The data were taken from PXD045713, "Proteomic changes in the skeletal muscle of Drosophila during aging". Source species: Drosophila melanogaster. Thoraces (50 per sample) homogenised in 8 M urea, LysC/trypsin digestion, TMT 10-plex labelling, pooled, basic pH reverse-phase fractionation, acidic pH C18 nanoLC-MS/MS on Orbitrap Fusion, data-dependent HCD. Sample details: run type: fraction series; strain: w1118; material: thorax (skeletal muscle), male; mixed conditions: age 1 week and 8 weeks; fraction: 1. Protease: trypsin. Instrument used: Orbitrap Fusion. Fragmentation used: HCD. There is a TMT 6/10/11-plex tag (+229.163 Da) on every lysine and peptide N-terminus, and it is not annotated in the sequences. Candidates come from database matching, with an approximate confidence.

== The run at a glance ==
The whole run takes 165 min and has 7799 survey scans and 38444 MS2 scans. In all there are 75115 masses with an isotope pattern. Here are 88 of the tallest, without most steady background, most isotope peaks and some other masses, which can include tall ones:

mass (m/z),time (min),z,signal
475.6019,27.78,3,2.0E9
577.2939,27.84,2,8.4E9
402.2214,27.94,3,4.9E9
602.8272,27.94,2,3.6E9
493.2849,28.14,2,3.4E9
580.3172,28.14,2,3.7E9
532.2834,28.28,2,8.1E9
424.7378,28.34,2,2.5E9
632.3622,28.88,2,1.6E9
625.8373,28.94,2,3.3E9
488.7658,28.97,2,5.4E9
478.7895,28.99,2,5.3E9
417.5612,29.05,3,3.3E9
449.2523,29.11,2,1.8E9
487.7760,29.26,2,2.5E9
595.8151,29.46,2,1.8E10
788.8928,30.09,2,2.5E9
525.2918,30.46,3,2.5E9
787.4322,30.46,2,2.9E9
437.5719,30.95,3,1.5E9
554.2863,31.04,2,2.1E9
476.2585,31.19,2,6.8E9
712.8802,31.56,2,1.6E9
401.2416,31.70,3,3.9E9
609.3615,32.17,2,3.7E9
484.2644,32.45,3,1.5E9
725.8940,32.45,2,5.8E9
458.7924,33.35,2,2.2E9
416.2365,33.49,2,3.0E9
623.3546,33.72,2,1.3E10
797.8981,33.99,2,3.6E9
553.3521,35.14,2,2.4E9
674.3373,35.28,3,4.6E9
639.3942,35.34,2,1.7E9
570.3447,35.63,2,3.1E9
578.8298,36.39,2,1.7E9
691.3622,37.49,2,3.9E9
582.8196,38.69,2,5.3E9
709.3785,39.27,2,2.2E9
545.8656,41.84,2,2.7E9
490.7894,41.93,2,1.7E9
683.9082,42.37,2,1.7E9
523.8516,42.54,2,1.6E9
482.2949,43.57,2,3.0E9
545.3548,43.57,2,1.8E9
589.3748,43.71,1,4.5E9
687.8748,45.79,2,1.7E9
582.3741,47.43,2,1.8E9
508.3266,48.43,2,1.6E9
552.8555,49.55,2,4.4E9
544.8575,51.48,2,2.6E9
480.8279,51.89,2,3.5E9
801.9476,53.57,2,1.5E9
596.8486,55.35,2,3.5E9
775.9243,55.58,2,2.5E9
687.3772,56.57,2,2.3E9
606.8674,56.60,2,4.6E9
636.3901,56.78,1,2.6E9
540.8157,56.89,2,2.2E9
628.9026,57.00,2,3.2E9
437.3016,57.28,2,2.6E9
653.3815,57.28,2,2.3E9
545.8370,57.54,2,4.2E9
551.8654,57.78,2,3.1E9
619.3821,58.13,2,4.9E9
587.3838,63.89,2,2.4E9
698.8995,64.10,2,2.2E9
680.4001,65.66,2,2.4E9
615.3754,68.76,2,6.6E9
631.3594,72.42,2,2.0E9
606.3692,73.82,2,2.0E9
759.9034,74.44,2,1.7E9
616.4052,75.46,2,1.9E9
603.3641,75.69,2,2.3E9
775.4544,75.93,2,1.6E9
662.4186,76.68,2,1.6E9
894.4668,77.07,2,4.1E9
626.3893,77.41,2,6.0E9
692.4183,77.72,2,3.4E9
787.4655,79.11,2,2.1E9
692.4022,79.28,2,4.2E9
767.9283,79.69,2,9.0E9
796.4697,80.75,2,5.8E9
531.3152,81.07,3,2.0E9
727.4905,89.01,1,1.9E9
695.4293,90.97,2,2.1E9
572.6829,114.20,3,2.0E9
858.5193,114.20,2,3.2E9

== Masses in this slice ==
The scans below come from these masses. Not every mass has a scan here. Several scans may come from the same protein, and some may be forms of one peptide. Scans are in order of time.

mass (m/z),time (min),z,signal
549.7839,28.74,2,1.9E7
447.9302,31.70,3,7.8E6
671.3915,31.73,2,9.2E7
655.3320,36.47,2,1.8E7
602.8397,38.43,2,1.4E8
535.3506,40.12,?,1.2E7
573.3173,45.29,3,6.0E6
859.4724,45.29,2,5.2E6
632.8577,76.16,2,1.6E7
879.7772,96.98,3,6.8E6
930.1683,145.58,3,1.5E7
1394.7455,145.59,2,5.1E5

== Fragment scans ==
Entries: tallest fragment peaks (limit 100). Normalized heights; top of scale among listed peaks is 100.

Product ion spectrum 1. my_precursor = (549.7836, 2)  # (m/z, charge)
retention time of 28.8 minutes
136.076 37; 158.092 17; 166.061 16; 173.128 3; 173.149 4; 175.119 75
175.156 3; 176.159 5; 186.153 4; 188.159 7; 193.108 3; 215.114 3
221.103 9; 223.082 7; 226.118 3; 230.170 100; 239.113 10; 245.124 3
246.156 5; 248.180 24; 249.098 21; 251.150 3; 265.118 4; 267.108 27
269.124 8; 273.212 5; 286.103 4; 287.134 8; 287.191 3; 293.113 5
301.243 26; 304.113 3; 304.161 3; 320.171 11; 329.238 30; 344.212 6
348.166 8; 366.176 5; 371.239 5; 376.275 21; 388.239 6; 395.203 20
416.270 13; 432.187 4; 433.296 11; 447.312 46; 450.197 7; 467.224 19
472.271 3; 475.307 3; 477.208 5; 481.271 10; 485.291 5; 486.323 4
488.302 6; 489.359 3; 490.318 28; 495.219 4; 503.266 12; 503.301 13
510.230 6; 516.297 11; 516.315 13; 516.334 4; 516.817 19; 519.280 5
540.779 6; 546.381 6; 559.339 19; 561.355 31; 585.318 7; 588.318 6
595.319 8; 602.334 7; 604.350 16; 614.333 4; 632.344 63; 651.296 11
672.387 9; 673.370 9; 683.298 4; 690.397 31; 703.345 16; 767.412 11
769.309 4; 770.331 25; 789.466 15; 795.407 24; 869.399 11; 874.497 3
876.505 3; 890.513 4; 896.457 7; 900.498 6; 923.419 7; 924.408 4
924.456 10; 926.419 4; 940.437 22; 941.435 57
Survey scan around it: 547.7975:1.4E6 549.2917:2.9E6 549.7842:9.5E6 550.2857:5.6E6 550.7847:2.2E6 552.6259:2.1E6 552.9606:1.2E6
Ions assigned: imm Y at 136.076; y1-NH3+ at 158.092; y1+ at 175.119; tag ion at 230.170; int SSE-H2O at 286.103; y2-NH3+ at 287.134; a1+ at 301.243; int SSE at 304.113; y2+ at 304.161; b1+ at 329.238; b2+ at 416.270; y3-NH3+ at 450.197; y3+ at 467.224; a3+ at 475.307; b3-H2O+ at 485.291; b3+ at 503.301; parent-H2O++ at 540.779; a4+ at 604.350; b4-H2O+ at 614.333; b4+ at 632.344; y5+ at 683.298; a5+ at 767.412; y6+ at 770.331; b5+ at 795.407; a6+ at 896.457; b6+ at 924.456
Leading candidate: VSSEYER
Chance of being right: 99%

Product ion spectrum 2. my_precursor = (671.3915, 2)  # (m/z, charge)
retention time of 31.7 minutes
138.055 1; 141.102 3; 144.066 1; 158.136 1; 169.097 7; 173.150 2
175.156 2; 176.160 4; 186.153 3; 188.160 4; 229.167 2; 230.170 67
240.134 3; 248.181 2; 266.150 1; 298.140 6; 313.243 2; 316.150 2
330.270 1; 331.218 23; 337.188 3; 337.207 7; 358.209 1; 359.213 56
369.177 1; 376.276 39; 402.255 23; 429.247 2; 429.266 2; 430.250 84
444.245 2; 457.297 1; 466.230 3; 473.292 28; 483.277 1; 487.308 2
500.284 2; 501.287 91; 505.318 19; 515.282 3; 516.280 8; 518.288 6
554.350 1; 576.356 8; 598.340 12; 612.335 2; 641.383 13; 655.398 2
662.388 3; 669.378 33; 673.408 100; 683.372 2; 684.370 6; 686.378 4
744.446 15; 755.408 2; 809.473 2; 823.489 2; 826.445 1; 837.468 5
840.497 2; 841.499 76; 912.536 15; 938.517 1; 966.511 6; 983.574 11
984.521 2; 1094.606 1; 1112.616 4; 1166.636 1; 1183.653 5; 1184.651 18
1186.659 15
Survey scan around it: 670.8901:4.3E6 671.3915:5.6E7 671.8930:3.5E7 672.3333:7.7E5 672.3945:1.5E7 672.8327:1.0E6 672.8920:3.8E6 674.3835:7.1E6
Ions assigned: int AP-CO at 141.102; int AP at 169.097; tag ion at 230.170; int AAP at 240.134; int PAP at 266.150; int PAE at 298.140; a1+ at 331.218; int APAP at 337.188; y4++ at 337.207; b1+ at 359.213; int APAE at 369.177; y1+ at 376.276; a2+ at 402.255; b2+ at 430.250; int PAPAE at 466.230; a3+ at 473.292; b3-H2O+ at 483.277; y2-H2O+ at 487.308; b3+ at 501.287; y2+ at 505.318; y3+ at 576.356; b4+ at 598.340; a5+ at 641.383; y4-H2O+ at 655.398; parent-H2O++ at 662.388; b5+ at 669.378; y4+ at 673.408; y5+ at 744.446; a7+ at 809.473; y6-H2O+ at 823.489; b7+ at 837.468; y6+ at 841.499; y7+ at 912.536; a8+ at 938.517; b8+ at 966.511; y8+ at 983.574
Leading candidate: EAAPAPAEK
Chance of being right: 99%

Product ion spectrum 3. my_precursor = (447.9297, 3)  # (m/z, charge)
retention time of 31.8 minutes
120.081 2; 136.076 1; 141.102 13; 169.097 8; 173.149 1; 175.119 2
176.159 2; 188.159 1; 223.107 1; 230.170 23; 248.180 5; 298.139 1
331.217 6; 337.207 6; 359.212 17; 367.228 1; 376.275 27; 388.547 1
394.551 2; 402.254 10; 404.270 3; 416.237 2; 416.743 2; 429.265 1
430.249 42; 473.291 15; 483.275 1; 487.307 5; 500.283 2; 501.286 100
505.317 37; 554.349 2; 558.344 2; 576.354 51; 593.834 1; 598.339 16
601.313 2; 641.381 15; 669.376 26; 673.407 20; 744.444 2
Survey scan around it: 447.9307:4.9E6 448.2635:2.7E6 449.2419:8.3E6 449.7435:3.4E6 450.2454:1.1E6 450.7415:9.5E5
Same neutral mass as scan 2, at another charge and at about the same time. Recurring here: scan 2's b4+, b5+, y1+, y2+, y3+, y4+, y4++ and y5+.
Ions assigned: int AP-CO at 141.102; int AP at 169.097; tag ion at 230.170; int PAE at 298.139; a1+ at 331.217; y4++ at 337.207; b1+ at 359.212; y1+ at 376.275; a2+ at 402.254; b2+ at 430.249; a3+ at 473.291; b3-H2O+ at 483.275; y2-H2O+ at 487.307; b3+ at 501.286; y2+ at 505.317; y3-H2O+ at 558.344; y3+ at 576.354; b4+ at 598.339; a5+ at 641.381; b5+ at 669.376; y4+ at 673.407; y5+ at 744.444
Leading candidate: EAAPAPAEK
Chance of being right: 99%

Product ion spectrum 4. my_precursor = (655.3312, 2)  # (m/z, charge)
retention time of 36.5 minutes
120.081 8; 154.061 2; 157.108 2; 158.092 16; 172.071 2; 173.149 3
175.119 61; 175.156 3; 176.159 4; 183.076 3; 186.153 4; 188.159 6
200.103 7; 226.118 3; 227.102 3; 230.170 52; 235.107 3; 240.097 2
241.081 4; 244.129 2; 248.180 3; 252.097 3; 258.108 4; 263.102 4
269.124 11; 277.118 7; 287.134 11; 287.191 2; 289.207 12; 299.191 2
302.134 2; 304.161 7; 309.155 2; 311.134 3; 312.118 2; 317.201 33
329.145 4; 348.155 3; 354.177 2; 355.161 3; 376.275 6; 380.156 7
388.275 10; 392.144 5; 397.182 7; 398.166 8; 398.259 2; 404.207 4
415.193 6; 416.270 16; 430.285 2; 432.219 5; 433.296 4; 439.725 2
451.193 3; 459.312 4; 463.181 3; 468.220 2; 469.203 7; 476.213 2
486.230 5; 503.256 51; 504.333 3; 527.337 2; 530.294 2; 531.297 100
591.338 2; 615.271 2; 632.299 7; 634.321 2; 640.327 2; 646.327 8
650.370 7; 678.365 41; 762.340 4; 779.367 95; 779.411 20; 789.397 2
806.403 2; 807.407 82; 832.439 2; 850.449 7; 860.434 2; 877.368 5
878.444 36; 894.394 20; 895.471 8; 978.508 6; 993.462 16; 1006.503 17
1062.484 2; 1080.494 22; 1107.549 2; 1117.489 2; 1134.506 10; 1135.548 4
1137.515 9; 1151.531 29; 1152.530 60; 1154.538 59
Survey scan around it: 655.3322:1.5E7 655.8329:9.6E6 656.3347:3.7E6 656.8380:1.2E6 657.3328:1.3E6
Ions assigned: imm F at 120.081; y1-H2O+ at 157.108; y1-NH3+ at 158.092; y1+ at 175.119; int AQ at 200.103; tag ion at 230.170; int DF-CO at 235.107; int QE-H2O at 240.097; int QE at 258.108; int DF at 263.102; int FE at 277.118; y2-NH3+ at 287.134; a1+ at 289.207; y2+ at 304.161; int EAQ-H2O at 311.134; b1+ at 317.201; int EAQ at 329.145; int FEA at 348.155; a2+ at 388.275; int DFE at 392.144; b2-H2O+ at 398.259; y3-NH3+ at 415.193; b2+ at 416.270; y3+ at 432.219; int DFEA at 463.181; int FEAQ at 476.213; y4-NH3+ at 486.230; y4+ at 503.256; b3+ at 531.297; y5-NH3+ at 615.271; y5+ at 632.299; parent-H2O++ at 646.327; a4+ at 650.370; b4+ at 678.365; y6-NH3+ at 762.340; y6+ at 779.367; a5+ at 779.411; b5-H2O+ at 789.397; b5+ at 807.407; a6+ at 850.449; b6-H2O+ at 860.434; y7-NH3+ at 877.368; b6+ at 878.444; y7+ at 894.394; a7+ at 978.508; y8+ at 993.462; b7+ at 1006.503; a8+ at 1107.549; b8+ at 1135.548
Leading candidate: SVDFEAQER
Chance of being right: 99%

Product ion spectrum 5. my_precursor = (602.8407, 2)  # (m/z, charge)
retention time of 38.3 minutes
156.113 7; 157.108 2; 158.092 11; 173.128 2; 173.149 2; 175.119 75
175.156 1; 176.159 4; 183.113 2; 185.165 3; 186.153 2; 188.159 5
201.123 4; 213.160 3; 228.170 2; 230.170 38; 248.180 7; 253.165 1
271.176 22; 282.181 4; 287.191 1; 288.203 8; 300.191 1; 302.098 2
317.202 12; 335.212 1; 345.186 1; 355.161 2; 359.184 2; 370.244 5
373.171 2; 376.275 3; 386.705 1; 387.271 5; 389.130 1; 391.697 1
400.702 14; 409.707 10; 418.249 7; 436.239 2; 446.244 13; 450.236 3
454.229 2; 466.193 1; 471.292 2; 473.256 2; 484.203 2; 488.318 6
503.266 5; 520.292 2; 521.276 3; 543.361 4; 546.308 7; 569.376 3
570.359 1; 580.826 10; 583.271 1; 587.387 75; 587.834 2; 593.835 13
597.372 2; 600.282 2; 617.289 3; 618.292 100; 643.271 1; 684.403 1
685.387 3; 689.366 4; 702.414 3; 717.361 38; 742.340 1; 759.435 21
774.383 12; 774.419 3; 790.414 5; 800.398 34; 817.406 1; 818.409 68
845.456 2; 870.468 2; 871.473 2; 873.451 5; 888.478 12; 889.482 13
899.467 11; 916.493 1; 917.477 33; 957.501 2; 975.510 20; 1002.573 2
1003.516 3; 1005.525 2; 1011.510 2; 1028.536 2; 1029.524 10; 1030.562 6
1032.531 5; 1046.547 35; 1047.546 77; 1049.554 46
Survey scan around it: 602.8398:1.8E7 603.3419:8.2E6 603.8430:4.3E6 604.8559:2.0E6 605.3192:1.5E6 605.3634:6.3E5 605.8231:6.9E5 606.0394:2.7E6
Ions assigned: y1-H2O+ at 157.108; y1-NH3+ at 158.092; int VT-CO at 173.128; y1+ at 175.119; int VT-H2O at 183.113; int VL-CO at 185.165; int VT at 201.123; int VL at 213.160; tag ion at 230.170; y2-NH3+ at 271.176; int VTV-H2O at 282.181; y2+ at 288.203; int VTV at 300.191; int EGD at 302.098; b1+ at 317.202; y3-NH3+ at 370.244; int GDVT at 373.171; y3+ at 387.271; a2+ at 418.249; b2+ at 446.244; y4-NH3+ at 471.292; y4+ at 488.318; b3+ at 503.266; y5-H2O+ at 569.376; y5-NH3+ at 570.359; y5+ at 587.387; parent-H2O++ at 593.835; b4-H2O+ at 600.282; b4+ at 618.292; y6-H2O+ at 684.403; y6-NH3+ at 685.387; a5+ at 689.366; y6+ at 702.414; b5+ at 717.361; y7+ at 759.435; a6+ at 790.414; b6-H2O+ at 800.398; b6+ at 818.409; y8-H2O+ at 870.468; y8-H2O+ isotope at 871.473; y8+ at 888.478; a7+ at 889.482; b7-H2O+ at 899.467; b7+ at 917.477; a8+ at 1002.573; b8+ at 1030.562
Leading candidate: SEGDVTVLR
Chance of being right: 99%

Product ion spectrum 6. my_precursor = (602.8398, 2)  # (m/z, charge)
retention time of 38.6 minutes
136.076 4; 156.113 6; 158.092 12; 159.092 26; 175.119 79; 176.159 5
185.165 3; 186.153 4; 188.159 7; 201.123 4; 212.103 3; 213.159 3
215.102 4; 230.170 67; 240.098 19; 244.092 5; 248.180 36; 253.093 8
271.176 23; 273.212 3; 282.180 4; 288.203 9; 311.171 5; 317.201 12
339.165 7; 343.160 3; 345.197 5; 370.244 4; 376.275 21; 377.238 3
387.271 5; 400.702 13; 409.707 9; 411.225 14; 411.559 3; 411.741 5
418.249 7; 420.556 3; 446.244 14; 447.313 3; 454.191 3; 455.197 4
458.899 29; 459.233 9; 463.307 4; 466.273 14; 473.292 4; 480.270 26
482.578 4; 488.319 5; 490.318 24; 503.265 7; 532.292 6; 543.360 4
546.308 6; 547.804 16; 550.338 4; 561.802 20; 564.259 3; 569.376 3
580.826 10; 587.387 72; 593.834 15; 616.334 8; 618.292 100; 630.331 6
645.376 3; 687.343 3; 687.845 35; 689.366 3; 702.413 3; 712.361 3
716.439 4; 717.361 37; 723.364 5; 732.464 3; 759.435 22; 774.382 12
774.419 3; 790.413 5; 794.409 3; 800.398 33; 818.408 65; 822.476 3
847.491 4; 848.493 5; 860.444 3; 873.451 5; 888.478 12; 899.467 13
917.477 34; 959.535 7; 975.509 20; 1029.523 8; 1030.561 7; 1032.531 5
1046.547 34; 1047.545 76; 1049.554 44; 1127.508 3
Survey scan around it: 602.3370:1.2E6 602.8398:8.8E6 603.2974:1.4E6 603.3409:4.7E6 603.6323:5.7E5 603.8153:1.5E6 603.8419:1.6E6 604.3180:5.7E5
Same precursor as scan 5 and at about the same time. Recurring here: scan 5's y1+, y2+, y3+, y4+, y5+, y6+, y7+ and y8+.
Ions assigned: y1-NH3+ at 158.092; y1+ at 175.119; int VL-CO at 185.165; int VT at 201.123; int VL at 213.159; int DV at 215.102; tag ion at 230.170; y2-NH3+ at 271.176; y2+ at 288.203; b1+ at 317.201; y3-NH3+ at 370.244; y3+ at 387.271; a2+ at 418.249; b2+ at 446.244; y4+ at 488.319; b3+ at 503.265; y5-H2O+ at 569.376; y5+ at 587.387; parent-H2O++ at 593.834; b4+ at 618.292; a5+ at 689.366; y6+ at 702.413; b5+ at 717.361; y7+ at 759.435; a6+ at 790.413; b6-H2O+ at 800.398; b6+ at 818.408; y8+ at 888.478; b7-H2O+ at 899.467; b7+ at 917.477; b8+ at 1030.561
Leading candidate: SEGDVTVLR
Chance of being right: 99%

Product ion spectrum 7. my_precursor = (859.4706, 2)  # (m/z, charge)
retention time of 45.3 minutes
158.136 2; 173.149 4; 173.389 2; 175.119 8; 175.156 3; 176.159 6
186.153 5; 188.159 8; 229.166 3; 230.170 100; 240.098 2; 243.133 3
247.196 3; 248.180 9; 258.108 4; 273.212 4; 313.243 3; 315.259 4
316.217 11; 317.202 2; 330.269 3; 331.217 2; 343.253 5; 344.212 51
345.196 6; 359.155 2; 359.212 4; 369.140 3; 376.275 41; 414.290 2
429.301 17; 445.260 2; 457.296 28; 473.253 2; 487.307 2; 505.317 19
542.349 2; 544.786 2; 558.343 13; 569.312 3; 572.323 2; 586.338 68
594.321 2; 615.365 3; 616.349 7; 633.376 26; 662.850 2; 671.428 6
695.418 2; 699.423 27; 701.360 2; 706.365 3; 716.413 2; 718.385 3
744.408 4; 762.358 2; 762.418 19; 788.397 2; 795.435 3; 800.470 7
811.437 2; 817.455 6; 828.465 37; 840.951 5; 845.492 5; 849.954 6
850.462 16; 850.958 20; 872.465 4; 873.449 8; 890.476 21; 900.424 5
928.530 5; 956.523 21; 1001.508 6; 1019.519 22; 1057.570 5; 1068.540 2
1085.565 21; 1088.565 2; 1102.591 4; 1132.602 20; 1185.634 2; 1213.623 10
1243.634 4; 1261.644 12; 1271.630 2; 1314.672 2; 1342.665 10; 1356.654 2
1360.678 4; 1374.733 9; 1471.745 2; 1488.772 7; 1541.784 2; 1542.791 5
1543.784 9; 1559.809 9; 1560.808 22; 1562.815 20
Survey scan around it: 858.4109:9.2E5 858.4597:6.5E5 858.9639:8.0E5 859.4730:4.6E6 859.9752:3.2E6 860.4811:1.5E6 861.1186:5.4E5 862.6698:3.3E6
Ions assigned: tag ion at 230.170; int EQ-H2O at 240.098; int LE at 243.133; int EQ at 258.108; a1+ at 316.217; b1+ at 344.212; y1+ at 376.275; a2+ at 429.301; b2+ at 457.296; y2-H2O+ at 487.307; y2+ at 505.317; a3+ at 558.343; b3-NH3+ at 569.312; b3+ at 586.338; y3-H2O+ at 615.365; y3-NH3+ at 616.349; y3+ at 633.376; a4+ at 671.428; b4+ at 699.423; y4-H2O+ at 744.408; y4+ at 762.418; a5+ at 800.470; b5-NH3+ at 811.437; b5+ at 828.465; parent-H2O++ at 850.462; parent-NH3++ at 850.958; y5-H2O+ at 872.465; y5-NH3+ at 873.449; y5+ at 890.476; a6+ at 928.530; b6+ at 956.523; y6-H2O+ at 1001.508; y6+ at 1019.519; a7+ at 1057.570; b7-NH3+ at 1068.540; b7+ at 1085.565; y7+ at 1132.602; a8+ at 1185.634; b8+ at 1213.623; y8-H2O+ at 1243.634; y8+ at 1261.644; a9+ at 1314.672; b9+ at 1342.665; y9+ at 1374.733
Leading candidate: NLELEQEQEK
Chance of being right: 99%

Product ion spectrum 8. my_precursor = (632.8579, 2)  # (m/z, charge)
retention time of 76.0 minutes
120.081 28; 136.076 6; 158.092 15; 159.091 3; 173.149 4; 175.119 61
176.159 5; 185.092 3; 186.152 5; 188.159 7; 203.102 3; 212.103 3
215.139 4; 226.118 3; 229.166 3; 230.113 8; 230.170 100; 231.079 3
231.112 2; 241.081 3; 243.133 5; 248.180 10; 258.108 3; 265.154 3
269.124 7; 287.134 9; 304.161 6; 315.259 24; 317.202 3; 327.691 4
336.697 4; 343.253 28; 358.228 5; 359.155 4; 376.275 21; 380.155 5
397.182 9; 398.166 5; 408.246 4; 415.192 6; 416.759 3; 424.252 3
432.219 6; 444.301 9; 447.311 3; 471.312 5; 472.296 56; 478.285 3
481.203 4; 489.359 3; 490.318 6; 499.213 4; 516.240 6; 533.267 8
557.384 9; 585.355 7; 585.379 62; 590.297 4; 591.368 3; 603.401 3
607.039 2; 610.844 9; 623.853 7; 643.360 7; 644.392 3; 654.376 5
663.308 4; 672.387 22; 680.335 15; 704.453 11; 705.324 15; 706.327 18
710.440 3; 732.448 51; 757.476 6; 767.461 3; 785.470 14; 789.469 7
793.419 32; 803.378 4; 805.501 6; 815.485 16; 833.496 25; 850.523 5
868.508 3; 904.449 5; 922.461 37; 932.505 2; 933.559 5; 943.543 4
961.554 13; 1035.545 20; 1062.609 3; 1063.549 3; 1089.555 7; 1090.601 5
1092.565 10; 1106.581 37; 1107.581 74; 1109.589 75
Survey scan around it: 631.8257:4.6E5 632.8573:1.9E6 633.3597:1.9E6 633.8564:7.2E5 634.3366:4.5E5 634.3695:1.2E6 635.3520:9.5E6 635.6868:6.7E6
Ions assigned: imm F at 120.081; y1-NH3+ at 158.092; y1+ at 175.119; int TQ-H2O at 212.103; int EL-CO at 215.139; int TQ at 230.113; tag ion at 230.170; int EL at 243.133; int QE at 258.108; y2-NH3+ at 287.134; y2+ at 304.161; a1+ at 315.259; b1+ at 343.253; int TQE at 359.155; y3-NH3+ at 415.192; y3+ at 432.219; a2+ at 444.301; b2+ at 472.296; y4-NH3+ at 516.240; y4+ at 533.267; a3+ at 557.384; b3+ at 585.379; parent-H2O++ at 623.853; y5-NH3+ at 663.308; y5+ at 680.335; a4+ at 704.453; b4+ at 732.448; y6+ at 793.419; a5+ at 805.501; b5-H2O+ at 815.485; b5+ at 833.496; y7-H2O+ at 904.449; y7+ at 922.461; a6+ at 933.559; b6-H2O+ at 943.543; b6+ at 961.554; b7+ at 1090.601
Leading candidate: LELFTQER
Chance of being right: 99%

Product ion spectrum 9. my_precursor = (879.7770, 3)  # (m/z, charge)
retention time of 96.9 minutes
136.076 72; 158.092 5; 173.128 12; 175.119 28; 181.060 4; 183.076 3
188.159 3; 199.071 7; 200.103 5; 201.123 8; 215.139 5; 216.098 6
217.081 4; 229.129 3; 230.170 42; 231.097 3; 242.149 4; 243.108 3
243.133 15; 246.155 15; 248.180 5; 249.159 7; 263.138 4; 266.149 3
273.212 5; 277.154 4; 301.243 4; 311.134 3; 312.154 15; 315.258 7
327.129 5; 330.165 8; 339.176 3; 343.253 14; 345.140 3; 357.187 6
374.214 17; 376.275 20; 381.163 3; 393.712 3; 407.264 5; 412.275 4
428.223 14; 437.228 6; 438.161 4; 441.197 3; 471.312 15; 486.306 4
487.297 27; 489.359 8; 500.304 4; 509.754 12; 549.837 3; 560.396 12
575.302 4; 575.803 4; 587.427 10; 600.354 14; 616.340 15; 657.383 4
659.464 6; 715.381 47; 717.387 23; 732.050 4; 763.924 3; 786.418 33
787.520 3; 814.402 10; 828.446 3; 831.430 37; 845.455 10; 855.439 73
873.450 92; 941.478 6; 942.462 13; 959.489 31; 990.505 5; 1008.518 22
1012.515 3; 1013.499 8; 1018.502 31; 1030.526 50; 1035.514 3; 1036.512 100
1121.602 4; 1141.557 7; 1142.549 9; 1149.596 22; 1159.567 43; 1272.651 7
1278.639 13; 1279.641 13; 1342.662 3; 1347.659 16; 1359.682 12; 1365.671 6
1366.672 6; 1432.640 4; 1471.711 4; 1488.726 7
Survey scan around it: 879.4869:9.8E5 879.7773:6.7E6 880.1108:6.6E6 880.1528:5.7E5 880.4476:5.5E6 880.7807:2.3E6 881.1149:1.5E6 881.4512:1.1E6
Ions assigned: imm Y at 136.076; y1-NH3+ at 158.092; int SL-CO at 173.128; y1+ at 175.119; int ES-H2O at 199.071; int AQ at 200.103; int SL at 201.123; int IE-CO at 215.139; int NT at 216.098; int ES at 217.081; y2-NH3+ at 229.129; tag ion at 230.170; int TE at 231.097; int LQ at 242.149; int QN at 243.108; int IE at 243.133; y2+ at 246.155; int YI-CO at 249.159; int YI at 277.154; int IES-H2O at 312.154; a1+ at 315.258; int NTE-H2O at 327.129; int IES at 330.165; b1+ at 343.253; int NTE at 345.140; y3-NH3+ at 357.187; y3+ at 374.214; b2+ at 471.312; y4+ at 487.297; b3+ at 600.354; y5+ at 616.340; b4+ at 715.381; y6+ at 717.387; b5+ at 786.418; y7-NH3+ at 814.402; y7+ at 831.430; a6+ at 845.455; b6-H2O+ at 855.439; b6+ at 873.450; y8-H2O+ at 941.478; y8-NH3+ at 942.462; y8+ at 959.489; a7+ at 1008.518; y9-H2O+ at 1012.515; y9-NH3+ at 1013.499; b7-H2O+ at 1018.502; y9+ at 1030.526; b7+ at 1036.512; a8+ at 1121.602; y10-H2O+ at 1141.557; y10-NH3+ at 1142.549; b8+ at 1149.596; y10+ at 1159.567; y11+ at 1272.651; b9+ at 1278.639; b9+ isotope at 1279.641; y12-NH3+ at 1342.662; b10-H2O+ at 1347.659; y12+ at 1359.682; b10+ at 1365.671; b10+ isotope at 1366.672; y13-NH3+ at 1471.711; y13+ at 1488.726
Leading candidate: LQEDASYIESLEAQNTELQAR
Chance of being right: 99%

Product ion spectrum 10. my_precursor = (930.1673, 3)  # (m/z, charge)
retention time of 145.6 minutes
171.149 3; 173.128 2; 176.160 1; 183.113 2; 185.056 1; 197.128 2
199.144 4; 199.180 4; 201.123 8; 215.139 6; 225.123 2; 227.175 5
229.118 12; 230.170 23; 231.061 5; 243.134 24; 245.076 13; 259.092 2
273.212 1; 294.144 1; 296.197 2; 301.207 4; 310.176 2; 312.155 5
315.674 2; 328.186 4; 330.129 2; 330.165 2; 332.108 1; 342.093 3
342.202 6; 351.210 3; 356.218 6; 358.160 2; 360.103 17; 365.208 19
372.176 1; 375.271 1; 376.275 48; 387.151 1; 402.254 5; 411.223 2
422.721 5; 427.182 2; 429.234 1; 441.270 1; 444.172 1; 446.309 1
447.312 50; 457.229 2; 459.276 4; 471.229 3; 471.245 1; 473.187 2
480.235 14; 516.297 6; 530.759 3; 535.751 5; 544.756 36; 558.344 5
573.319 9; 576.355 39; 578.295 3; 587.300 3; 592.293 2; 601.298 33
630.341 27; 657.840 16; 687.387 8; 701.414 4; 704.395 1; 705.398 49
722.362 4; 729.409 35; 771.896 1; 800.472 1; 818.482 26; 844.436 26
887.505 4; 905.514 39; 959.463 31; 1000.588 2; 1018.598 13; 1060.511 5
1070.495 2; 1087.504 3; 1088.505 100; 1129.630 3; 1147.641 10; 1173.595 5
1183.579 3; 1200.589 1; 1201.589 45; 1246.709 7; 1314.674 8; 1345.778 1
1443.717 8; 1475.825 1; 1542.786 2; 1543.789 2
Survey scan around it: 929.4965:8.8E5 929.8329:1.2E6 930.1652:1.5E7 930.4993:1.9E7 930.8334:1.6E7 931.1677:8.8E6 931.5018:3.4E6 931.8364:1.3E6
Ions assigned: int VV-CO at 171.149; int LS-CO at 173.128; int LS-H2O at 183.113; int VV at 199.144; int II-CO at 199.180; int LS at 201.123; int EI-CO at 215.139; int EI-H2O at 225.123; int II at 227.175; int EV at 229.118; tag ion at 230.170; int DD at 231.061; int EI at 243.134; int DE at 245.076; int EE at 259.092; a1+ at 273.212; b1+ at 301.207; int EVV-H2O at 310.176; int ELS-H2O at 312.155; int EVV at 328.186; int VDD at 330.129; int ELS at 330.165; int DDE-H2O at 342.093; int IEV at 342.202; int EII at 356.218; int DEI at 358.160; int DDE at 360.103; int LEE at 372.176; y1+ at 376.275; int GVDD at 387.151; b2+ at 402.254; int VELS at 429.234; b3-H2O+ at 441.270; y2+ at 447.312; int EVVE at 457.229; b3+ at 459.276; int DEII at 471.245; int DDEI at 473.187; b4+ at 516.297; y3-H2O+ at 558.344; b5+ at 573.319; y3+ at 576.355; b6+ at 630.341; y4-H2O+ at 687.387; a7+ at 701.414; y4+ at 705.398; b7+ at 729.409; y5-H2O+ at 800.472; y5+ at 818.482; b8+ at 844.436; y6-H2O+ at 887.505; y6+ at 905.514; b9+ at 959.463; y7-H2O+ at 1000.588; y7+ at 1018.598; a10+ at 1060.511; b10-H2O+ at 1070.495; b10+ at 1088.505; y8-H2O+ at 1129.630; y8+ at 1147.641; a11+ at 1173.595; b11-H2O+ at 1183.579; b11+ at 1201.589; y9+ at 1246.709; b12+ at 1314.674; y10+ at 1345.778; b13+ at 1443.717; b14+ at 1542.786; b14+ isotope at 1543.789
Leading candidate: ATGGGGVDDEIIEVVELSLEEAK
Chance of being right: 99%

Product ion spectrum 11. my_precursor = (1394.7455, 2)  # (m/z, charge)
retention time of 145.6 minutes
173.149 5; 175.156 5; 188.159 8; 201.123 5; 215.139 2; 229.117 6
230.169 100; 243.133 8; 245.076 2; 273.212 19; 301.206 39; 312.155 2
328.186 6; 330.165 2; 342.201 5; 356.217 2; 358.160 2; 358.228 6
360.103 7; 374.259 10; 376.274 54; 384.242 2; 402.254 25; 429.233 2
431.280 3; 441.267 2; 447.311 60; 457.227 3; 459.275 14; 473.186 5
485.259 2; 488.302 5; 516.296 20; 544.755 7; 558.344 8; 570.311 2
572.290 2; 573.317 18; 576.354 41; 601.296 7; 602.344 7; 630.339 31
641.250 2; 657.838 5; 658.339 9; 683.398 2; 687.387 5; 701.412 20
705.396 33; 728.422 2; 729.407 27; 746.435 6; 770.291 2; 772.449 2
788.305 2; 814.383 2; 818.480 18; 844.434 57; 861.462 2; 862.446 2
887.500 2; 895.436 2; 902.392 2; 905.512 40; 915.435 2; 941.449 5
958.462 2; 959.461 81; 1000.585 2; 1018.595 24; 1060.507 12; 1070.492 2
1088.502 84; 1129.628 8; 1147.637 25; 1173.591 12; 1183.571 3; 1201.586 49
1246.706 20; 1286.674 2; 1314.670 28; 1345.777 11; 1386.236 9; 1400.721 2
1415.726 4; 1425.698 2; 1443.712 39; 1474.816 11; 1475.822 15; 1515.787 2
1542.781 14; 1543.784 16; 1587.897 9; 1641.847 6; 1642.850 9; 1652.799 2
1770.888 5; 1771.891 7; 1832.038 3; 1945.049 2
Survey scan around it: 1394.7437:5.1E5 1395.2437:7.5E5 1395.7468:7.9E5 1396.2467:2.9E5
Same neutral mass as scan 10, at another charge and at about the same time. Recurring here: scan 10's y3+, y4+, y5+, y6+, y7+, y8+, y9+ and y10+.
Ions assigned: int LS at 201.123; int EI-CO at 215.139; int EV at 229.117; tag ion at 230.169; int EI at 243.133; int DE at 245.076; a1+ at 273.212; b1+ at 301.206; int ELS-H2O at 312.155; int EVV at 328.186; int ELS at 330.165; int IEV at 342.201; int EII at 356.217; int DEI at 358.160; int DDE at 360.103; a2+ at 374.259; y1+ at 376.274; b2-H2O+ at 384.242; b2+ at 402.254; int VELS at 429.233; a3+ at 431.280; b3-H2O+ at 441.267; y2+ at 447.311; int EVVE at 457.227; b3+ at 459.275; int DDEI at 473.186; int EIIE at 485.259; a4+ at 488.302; b4+ at 516.296; y3-H2O+ at 558.344; b5+ at 573.317; y3+ at 576.354; a6+ at 602.344; b6+ at 630.339; y4-H2O+ at 687.387; a7+ at 701.412; y4+ at 705.396; b7+ at 729.407; y5+ at 818.480; b8+ at 844.434; y6-H2O+ at 887.500; y6+ at 905.512; b9-H2O+ at 941.449; b9+ at 959.461; y7-H2O+ at 1000.585; y7+ at 1018.595; a10+ at 1060.507; b10-H2O+ at 1070.492; b10+ at 1088.502; y8-H2O+ at 1129.628; y8+ at 1147.637; a11+ at 1173.591; b11-H2O+ at 1183.571; b11+ at 1201.586; y9+ at 1246.706; a12+ at 1286.674; b12+ at 1314.670; y10+ at 1345.777; parent-NH3++ at 1386.236; a13+ at 1415.726; b13-H2O+ at 1425.698; b13+ at 1443.712; y11+ at 1474.816; y11+ isotope at 1475.822; b14+ at 1542.781; b14+ isotope at 1543.784; y12+ at 1587.897; b15+ at 1641.847; b15+ isotope at 1642.850; b16+ at 1770.888; b16+ isotope at 1771.891; y15+ at 1945.049
Leading candidate: ATGGGGVDDEIIEVVELSLEEAK
Chance of being right: 99%

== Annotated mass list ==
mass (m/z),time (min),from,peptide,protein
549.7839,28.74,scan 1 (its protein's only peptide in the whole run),VSSEYER,Rbpn-5 (rests on one peptide)
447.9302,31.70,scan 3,EAAPAPAEK,Asph
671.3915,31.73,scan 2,EAAPAPAEK,Asph
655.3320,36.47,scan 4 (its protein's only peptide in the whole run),SVDFEAQER,Lethal (2) 01810 (F2YPN7) (rests on one peptide)
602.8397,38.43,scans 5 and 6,SEGDVTVLR,Asph
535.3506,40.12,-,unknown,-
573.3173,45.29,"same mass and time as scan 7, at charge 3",NLELEQEQEK,lva
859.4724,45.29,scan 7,NLELEQEQEK,lva
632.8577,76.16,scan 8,LELFTQER,lva
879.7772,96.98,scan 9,LQEDASYIESLEAQNTELQAR,lva
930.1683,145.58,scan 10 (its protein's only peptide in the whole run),ATGGGGVDDEIIEVVELSLEEAK,Uridine diphosphate glucose pyrophosphatase NUDT14 (F2FB73) (rests on one peptide)
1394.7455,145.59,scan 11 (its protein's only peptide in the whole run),ATGGGGVDDEIIEVVELSLEEAK,Uridine diphosphate glucose pyrophosphatase NUDT14 (F2FB73) (rests on one peptide)

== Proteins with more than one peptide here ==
- Scans 2, 3, 5 and 6: 2 peptides of Aspartyl beta-hydroxylase, isoform H (Asph, A0A0B4K7C1). These scans cover residues 22-30 and 370-378 of its 803 residues.
- Scans 7, 8 and 9: 3 peptides of Protein lava lamp (lva, Q8MSS1). These scans cover residues 341-350, 669-676 and 1402-1422 of its 2779 residues.